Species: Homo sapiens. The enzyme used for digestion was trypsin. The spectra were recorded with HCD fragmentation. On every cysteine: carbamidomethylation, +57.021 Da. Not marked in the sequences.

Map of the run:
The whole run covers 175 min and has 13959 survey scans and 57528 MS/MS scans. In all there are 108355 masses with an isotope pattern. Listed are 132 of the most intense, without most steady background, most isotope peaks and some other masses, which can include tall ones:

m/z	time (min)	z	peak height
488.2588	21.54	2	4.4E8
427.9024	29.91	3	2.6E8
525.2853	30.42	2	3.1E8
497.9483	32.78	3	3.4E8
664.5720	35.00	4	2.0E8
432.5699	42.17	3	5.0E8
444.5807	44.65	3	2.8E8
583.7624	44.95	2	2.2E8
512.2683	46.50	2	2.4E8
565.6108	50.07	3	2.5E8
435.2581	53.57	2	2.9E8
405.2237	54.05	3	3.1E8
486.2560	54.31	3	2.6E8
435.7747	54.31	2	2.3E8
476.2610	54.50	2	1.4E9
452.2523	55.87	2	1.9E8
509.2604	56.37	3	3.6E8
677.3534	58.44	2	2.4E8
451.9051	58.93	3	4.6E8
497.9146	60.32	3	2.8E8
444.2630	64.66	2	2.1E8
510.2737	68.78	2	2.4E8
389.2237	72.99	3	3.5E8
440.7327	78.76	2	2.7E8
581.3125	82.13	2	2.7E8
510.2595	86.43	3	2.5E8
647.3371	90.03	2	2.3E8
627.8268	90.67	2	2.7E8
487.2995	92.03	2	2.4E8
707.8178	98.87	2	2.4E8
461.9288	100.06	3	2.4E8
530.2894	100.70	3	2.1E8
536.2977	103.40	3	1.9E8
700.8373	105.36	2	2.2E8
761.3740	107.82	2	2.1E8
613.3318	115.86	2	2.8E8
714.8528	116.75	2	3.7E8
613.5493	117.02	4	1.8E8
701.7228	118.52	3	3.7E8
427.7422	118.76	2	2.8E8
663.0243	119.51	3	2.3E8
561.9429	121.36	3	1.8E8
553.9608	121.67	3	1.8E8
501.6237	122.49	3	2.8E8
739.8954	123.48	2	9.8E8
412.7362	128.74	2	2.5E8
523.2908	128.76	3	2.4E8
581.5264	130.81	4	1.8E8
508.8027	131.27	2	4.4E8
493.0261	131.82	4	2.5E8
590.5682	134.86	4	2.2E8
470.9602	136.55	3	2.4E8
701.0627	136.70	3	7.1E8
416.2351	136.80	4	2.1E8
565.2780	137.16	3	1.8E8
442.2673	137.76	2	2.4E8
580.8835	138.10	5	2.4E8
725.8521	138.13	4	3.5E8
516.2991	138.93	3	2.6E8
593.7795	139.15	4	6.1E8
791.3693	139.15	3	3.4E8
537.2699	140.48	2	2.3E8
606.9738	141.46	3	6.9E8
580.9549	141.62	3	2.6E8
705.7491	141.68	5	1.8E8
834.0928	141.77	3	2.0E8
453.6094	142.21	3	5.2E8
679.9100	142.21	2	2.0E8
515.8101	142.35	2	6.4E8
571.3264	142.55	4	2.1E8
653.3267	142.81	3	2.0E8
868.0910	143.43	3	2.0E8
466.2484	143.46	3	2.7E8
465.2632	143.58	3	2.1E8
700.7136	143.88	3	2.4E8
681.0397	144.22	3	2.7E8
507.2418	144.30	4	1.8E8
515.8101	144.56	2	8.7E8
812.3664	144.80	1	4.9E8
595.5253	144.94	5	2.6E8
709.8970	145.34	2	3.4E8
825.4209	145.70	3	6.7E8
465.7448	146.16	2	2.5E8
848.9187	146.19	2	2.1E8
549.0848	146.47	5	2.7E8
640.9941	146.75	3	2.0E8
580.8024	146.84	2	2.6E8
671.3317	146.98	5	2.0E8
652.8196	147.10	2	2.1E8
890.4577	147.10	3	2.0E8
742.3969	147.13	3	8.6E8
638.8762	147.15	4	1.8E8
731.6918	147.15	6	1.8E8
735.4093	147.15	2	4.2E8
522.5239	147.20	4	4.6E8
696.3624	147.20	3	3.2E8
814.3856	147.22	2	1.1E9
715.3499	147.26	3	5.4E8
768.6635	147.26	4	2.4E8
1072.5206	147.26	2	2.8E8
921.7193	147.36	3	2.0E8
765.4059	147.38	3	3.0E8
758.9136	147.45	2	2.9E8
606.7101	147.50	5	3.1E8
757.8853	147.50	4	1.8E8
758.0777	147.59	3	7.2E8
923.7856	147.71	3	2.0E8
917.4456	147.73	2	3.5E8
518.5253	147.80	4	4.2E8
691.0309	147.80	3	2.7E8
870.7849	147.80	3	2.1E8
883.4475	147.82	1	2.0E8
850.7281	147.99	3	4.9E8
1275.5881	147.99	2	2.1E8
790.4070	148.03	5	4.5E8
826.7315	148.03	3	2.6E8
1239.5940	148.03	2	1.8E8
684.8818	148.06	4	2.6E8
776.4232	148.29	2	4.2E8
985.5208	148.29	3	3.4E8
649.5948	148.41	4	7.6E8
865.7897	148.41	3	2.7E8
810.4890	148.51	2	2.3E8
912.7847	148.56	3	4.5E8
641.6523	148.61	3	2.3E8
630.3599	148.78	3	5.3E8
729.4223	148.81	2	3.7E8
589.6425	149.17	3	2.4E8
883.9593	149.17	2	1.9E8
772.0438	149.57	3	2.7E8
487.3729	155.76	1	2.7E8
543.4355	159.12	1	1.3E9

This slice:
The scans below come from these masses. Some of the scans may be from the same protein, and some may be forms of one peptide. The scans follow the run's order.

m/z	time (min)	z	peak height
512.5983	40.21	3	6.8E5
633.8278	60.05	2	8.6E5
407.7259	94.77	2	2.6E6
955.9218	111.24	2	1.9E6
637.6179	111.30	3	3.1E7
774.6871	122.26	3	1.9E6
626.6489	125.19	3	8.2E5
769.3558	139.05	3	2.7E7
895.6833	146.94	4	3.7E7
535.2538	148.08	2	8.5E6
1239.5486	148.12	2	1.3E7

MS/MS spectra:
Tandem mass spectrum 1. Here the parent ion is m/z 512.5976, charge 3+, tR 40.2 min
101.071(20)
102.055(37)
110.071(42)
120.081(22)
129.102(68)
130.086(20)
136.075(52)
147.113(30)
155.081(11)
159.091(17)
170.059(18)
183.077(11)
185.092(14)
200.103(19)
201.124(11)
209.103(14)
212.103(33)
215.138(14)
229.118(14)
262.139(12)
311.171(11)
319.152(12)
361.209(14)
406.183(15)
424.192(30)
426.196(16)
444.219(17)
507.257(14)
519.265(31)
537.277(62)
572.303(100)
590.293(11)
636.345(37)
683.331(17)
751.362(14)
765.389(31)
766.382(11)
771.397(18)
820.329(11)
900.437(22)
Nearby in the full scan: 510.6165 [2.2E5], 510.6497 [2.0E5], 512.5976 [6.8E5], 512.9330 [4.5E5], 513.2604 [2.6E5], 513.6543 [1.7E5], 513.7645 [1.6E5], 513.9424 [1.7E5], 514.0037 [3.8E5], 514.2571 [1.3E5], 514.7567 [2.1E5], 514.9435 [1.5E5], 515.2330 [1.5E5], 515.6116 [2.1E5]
First choice: HAQSLVEAQPNVDK (0.99)
Peaks accounted for: Imm-Q at 101.071, Imm-E at 102.055, Imm-H at 110.071, y1-H2O at 129.102, y1-NH3 at 130.086, y1 at 147.113, int(AQ) at 200.103, int(SL) at 201.124, b2 at 209.103, int(PN) at 212.103, int(VE) at 229.118, y2 at 262.139, int(PNV) at 311.171, b3-H2O at 319.152, y3 at 361.209, b4-H2O at 406.183, b4 at 424.192, int(EAQP) at 426.196, b5-H2O at 519.265, b5 at 537.277, y5 at 572.303, b6 at 636.345, y6-NH3 at 683.331, b7 at 765.389, y7 at 771.397, y8 at 900.437

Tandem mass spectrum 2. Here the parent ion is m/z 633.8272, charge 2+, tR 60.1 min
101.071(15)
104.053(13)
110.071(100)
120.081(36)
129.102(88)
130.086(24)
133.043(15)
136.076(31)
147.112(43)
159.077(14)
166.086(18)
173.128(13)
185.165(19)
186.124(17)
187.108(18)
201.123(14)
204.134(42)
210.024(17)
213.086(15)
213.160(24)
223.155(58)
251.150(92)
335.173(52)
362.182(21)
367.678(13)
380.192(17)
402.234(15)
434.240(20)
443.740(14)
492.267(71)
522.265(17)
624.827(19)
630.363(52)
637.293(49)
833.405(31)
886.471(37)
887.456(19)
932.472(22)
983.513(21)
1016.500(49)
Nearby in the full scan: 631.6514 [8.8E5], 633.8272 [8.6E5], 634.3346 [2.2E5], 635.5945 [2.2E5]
First choice: HLEAADPVVMGK (0.99)
Peaks accounted for: Imm-M at 104.053, Imm-H at 110.071, y1-H2O at 129.102, y1-NH3 at 130.086, y1 at 147.112, y2-H2O at 186.124, y2-NH3 at 187.108, y2 at 204.134, int(DP) at 213.086, a2 at 223.155, b2 at 251.150, y3 at 335.173, b3-H2O at 362.182, b7++ at 367.678, b3 at 380.192, y4 at 434.240, b5 at 522.265, parent-H2O++ at 624.827, y6 at 630.363, b6 at 637.293, b8 at 833.405, y9 at 887.456, b9 at 932.472, y10 at 1016.500

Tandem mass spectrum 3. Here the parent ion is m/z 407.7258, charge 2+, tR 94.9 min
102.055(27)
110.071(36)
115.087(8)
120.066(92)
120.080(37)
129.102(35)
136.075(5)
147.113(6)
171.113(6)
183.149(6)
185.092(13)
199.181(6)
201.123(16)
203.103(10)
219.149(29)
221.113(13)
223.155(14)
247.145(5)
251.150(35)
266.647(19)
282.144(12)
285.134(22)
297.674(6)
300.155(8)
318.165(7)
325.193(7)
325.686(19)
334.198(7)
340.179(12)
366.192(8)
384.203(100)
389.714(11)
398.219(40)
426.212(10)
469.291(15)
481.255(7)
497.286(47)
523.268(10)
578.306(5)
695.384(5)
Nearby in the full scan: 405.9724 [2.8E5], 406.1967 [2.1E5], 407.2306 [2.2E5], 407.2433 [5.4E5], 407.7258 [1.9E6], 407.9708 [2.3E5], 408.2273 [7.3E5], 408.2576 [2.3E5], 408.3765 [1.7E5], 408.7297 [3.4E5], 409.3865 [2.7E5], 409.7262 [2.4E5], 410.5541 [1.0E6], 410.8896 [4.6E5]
First choice: VFHLPTT (0.95)
Peaks accounted for: y1-H2O at 102.055, Imm-H at 110.071, y1 at 120.066, Imm-F at 120.080, y2-H2O at 203.103, a2 at 219.149, y2 at 221.113, int(HL-CO) at 223.155, b2 at 247.145, int(HL) at 251.150, int(FH) at 285.134, b5++ at 297.674, y3-H2O at 300.155, y3 at 318.165, b3-H2O at 366.192, b3 at 384.203, int(FHL) at 398.219, a4 at 469.291, b4 at 497.286, b6 at 695.384

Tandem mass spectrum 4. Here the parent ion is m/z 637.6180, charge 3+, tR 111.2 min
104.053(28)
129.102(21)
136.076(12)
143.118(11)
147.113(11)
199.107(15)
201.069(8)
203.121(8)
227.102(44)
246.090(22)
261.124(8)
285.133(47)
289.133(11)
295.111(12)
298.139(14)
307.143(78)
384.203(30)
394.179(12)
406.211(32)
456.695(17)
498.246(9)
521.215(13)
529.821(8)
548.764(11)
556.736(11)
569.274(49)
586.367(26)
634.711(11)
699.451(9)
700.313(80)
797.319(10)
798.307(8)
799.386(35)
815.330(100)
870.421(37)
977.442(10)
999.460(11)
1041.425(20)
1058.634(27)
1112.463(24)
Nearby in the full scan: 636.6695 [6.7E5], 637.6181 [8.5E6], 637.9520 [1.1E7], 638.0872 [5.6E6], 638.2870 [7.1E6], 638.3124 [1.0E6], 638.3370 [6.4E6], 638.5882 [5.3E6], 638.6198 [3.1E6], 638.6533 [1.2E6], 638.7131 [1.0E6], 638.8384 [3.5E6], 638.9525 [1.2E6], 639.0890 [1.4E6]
First choice: FHVNSDDPEAVMYVCK (0.99)
Peaks accounted for: Imm-M at 104.053, y1-H2O at 129.102, Imm-Y at 136.076, y1 at 147.113, int(PE-CO) at 199.107, int(PE) at 227.102, b2 at 285.133, y2-H2O at 289.133, int(MY) at 295.111, int(PEA) at 298.139, y2 at 307.143, b3 at 384.203, int(VMY) at 394.179, y3 at 406.211, b8++ at 456.695, b4 at 498.246, b9++ at 521.215, y9++ at 548.764, b10++ at 556.736, y4 at 569.274, b7-H2O at 797.319, b7-NH3 at 798.307, y6 at 799.386, b7 at 815.330, y7 at 870.421, y8 at 999.460, b9 at 1041.425, b10 at 1112.463

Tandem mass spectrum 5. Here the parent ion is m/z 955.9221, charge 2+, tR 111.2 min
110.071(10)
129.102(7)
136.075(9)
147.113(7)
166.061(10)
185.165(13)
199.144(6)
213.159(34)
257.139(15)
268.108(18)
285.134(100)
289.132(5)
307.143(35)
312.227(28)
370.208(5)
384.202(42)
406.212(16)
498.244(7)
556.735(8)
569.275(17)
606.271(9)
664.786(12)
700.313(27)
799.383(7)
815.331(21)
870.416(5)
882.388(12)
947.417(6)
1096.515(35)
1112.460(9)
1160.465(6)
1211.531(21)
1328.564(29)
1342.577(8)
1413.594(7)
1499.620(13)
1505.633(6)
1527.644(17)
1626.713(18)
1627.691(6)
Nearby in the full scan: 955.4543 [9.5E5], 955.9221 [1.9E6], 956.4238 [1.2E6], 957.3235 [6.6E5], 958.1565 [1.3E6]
The same neutral mass as scan 4, in a different charge state and at about the same time. The peaks in common include scan 4's b10, b10++, y1, y2, y3, y4, y6 and y7.
First choice: FHVNSDDPEAVMYVCK (0.99)
Peaks accounted for: Imm-H at 110.071, y1-H2O at 129.102, Imm-Y at 136.075, y1 at 147.113, a2 at 257.139, b2 at 285.134, y2-H2O at 289.132, y2 at 307.143, b3 at 384.202, y3 at 406.212, b4 at 498.244, b10++ at 556.735, y4 at 569.275, b11++ at 606.271, y6 at 799.383, b7 at 815.331, y7 at 870.416, y15++ at 882.388, parent-NH3++ at 947.417, y9 at 1096.515, b10 at 1112.460, b11 at 1211.531, b12 at 1342.577, y12 at 1413.594, b13 at 1505.633, y13 at 1527.644, y14 at 1626.713

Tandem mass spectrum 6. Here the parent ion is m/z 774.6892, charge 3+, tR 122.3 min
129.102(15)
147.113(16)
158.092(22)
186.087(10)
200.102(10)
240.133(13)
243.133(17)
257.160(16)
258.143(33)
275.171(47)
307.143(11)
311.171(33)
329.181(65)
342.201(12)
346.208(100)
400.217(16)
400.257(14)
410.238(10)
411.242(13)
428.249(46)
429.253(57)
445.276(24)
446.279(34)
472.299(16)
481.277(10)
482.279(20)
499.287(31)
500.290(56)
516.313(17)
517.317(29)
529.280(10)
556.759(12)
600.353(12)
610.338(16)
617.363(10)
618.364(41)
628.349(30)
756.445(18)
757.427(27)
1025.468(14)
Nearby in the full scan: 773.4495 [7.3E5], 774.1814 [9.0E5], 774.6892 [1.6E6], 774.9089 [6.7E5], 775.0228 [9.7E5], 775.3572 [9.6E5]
First choice: NAPIFHVNSDDPEAVM(+15.99)YVCK (0.50); alternatively NAPIFHVNSDDP(+15.99)EAVMYVCK (0.05); alternatively something unlisted (0.45)
Positional isomers that this scan does not fully resolve.
Peaks accounted for (best match): y1-H2O at 129.102, y1 at 147.113, a2 at 158.092, b2 at 186.087, y2 at 307.143, y9++ at 556.759

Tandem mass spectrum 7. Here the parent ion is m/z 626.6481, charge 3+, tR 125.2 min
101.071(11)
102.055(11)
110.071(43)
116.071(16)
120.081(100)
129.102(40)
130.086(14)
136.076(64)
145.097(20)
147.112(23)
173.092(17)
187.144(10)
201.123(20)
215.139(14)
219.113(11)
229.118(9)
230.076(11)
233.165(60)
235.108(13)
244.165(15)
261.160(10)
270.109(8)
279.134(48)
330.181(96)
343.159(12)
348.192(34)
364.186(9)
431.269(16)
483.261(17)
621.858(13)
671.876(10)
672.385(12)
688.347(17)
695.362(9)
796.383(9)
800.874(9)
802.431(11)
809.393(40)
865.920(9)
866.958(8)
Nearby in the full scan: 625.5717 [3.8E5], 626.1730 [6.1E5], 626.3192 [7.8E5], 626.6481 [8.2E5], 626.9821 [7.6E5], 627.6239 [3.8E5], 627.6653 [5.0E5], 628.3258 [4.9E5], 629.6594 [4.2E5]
First choice: FINDLEQCQWIRQK (0.65); alternatively something unlisted (0.35)
Peaks accounted for: Imm-Q at 101.071, Imm-E at 102.055, Imm-F at 120.081, y1-H2O at 129.102, y1-NH3 at 130.086, y1 at 147.112, a2 at 233.165, b2 at 261.160, int(IND) at 343.159, y3 at 431.269, y12-NH3++ at 800.874, y12++ at 809.393, y13++ at 865.920

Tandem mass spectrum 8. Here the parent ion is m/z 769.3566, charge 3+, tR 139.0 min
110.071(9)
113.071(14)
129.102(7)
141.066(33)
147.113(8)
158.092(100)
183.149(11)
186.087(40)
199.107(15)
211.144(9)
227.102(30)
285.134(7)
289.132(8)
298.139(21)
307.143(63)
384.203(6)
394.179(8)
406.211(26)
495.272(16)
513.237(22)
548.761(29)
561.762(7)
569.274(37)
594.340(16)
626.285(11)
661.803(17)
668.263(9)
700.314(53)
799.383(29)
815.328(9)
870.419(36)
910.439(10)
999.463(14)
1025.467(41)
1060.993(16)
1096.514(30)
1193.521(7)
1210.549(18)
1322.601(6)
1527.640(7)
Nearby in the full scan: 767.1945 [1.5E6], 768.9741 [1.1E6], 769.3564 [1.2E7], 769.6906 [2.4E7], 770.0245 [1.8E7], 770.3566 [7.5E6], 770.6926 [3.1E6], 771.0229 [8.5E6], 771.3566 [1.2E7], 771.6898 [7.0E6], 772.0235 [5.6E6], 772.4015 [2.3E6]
Relative to scan 4, this peptide measures about 395.22 Da heavier. The peaks in common include that scan's y1, y2, y3, y4, y6, y7, y8 and y9++. Moved by the same mass: scan 4's b7 to 1210.549 (b11 here).
First choice: NAPIFHVNSDDPEAVMYVCK (0.99)
Peaks accounted for: Imm-H at 110.071, y1-H2O at 129.102, y1 at 147.113, a2 at 158.092, int(PI-CO) at 183.149, b2 at 186.087, int(PE-CO) at 199.107, int(PI) at 211.144, int(PE) at 227.102, int(FH) at 285.134, y2-H2O at 289.132, int(PEA) at 298.139, y2 at 307.143, int(FHV) at 384.203, int(VMY) at 394.179, y3 at 406.211, int(PIFH) at 495.272, y9++ at 548.761, y4 at 569.274, int(PIFHV) at 594.340, y5 at 700.314, y6 at 799.383, y7 at 870.419, y8 at 999.463, y18++ at 1060.993, y9 at 1096.514, b11-NH3 at 1193.521, b11 at 1210.549, y13 at 1527.640

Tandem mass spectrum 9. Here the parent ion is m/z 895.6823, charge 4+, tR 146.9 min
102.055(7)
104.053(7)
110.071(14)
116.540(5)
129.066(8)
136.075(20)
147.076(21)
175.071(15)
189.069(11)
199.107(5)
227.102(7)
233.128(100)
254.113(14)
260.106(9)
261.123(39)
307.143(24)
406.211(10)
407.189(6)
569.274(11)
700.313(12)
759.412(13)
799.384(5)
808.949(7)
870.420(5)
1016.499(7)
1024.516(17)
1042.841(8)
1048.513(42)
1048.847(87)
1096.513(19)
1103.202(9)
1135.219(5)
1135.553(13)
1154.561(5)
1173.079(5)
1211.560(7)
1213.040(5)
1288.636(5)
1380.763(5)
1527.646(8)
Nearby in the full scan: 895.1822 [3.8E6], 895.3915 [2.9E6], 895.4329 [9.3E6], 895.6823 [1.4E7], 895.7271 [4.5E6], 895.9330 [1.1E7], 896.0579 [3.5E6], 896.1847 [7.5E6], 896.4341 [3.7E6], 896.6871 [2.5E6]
First choice: SSPYPTDVARVVNAPIFHVNSDDPEAVMYVCK as its M+2 isotope (0.80); alternatively SSPYPTDVARVVN(+0.98)APIFHVNSDDPEAVMYVCK as its M+1 isotope (0.05)
A deamidated peptide is hard to tell from a heavier isotope of the unmodified one.
Peaks accounted for (best match): Imm-E at 102.055, Imm-M at 104.053, Imm-H at 110.071, Imm-Y at 136.075, a2 at 147.076, b2 at 175.071, b3-H2O at 254.113, y2 at 307.143, y3 at 406.211, y4 at 569.274, y5 at 700.313, y6 at 799.384, y7 at 870.420, y28+++ at 1048.513, y28+++ iso1 at 1048.847, y9 at 1096.513, y30+++ at 1135.219, y30+++ iso1 at 1135.553, y13 at 1527.646

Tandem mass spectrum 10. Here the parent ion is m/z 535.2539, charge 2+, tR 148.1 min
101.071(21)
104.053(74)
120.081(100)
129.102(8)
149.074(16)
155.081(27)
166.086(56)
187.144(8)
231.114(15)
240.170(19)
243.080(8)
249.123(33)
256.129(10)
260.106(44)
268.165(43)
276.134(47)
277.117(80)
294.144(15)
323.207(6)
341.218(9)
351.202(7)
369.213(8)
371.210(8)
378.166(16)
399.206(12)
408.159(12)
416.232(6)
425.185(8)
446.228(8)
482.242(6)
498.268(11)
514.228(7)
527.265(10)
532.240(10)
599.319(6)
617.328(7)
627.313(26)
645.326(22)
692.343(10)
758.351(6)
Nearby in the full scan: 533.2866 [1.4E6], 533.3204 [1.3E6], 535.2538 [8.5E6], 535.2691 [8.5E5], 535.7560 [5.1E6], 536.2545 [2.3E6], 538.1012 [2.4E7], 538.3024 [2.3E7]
First choice: FETPGIMQF (0.99)
Peaks accounted for: Imm-Q at 101.071, Imm-M at 104.053, Imm-F at 120.081, int(PG) at 155.081, y1 at 166.086, a2 at 249.123, int(TPG) at 256.129, int(MQ) at 260.106, int(PGI) at 268.165, y2-H2O at 276.134, b2 at 277.117, y2 at 294.144, int(TPGI) at 369.213, b3 at 378.166, int(PGIM) at 399.206, y3-NH3 at 408.159, y3 at 425.185, b5-H2O at 514.228, int(PGIMQ) at 527.265, b5 at 532.240, a6 at 617.328, b6-H2O at 627.313, b6 at 645.326, y6 at 692.343, b7-H2O at 758.351

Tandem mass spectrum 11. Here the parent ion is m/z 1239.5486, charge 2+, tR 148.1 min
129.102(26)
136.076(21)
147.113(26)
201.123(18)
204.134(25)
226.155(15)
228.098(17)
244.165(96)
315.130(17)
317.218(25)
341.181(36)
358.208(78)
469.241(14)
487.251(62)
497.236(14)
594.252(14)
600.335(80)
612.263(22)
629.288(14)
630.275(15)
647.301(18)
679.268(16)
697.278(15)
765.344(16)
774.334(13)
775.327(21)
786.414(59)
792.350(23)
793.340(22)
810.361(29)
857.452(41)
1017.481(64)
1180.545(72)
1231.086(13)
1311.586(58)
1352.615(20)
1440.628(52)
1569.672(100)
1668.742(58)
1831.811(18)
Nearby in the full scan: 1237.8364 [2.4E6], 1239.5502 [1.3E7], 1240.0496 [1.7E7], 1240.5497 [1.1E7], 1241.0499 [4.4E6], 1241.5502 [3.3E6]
First choice: LSGTSSNYVEEMYCAWLENPK (0.99)
Peaks accounted for: y1-H2O at 129.102, Imm-Y at 136.076, y1 at 147.113, b2 at 201.123, y2-H2O at 226.155, y2 at 244.165, b4-H2O at 341.181, y3 at 358.208, y4-H2O at 469.241, y4 at 487.251, y5 at 600.335, b7-H2O at 629.288, b7-NH3 at 630.275, b7 at 647.301, y6 at 786.414, b8-H2O at 792.350, b8-NH3 at 793.340, b8 at 810.361, y7 at 857.452, y8 at 1017.481, y9 at 1180.545, y10 at 1311.586, y11 at 1440.628, y12 at 1569.672, y13 at 1668.742, y14 at 1831.811

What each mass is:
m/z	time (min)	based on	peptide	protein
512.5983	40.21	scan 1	HAQSLVEAQPNVDK	OGDH
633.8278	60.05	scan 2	HLEAADPVVMGK	OGDH
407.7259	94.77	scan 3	VFHLPTT	OGDH
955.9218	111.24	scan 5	FHVNSDDPEAVMYVCK	OGDH
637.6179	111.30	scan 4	FHVNSDDPEAVMYVCK	OGDH
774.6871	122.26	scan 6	NAPIFHVNSDDPEAVM(+15.99)YVCK (uncertain)	OGDH, if the peptide is right
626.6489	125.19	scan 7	FINDLEQCQWIRQK (uncertain)	OGDH, if the peptide is right
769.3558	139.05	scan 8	NAPIFHVNSDDPEAVMYVCK	OGDH
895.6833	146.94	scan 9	SSPYPTDVARVVNAPIFHVNSDDPEAVMYVCK as its M+2 isotope (uncertain)	OGDH
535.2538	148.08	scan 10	FETPGIMQF	OGDH
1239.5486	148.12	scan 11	LSGTSSNYVEEMYCAWLENPK	OGDH

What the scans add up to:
- Scans 1, 2, 3, 4, 5, 8, 9, 10 and 11: 8 peptides of 2-oxoglutarate dehydrogenase complex component E1 (OGDH, Q02218). These scans cover residues 50-70, 109-122, 185-191, 238-246, 376-387 and 457-488 of its 1023 residues. Scans 6 and 7 may belong here too.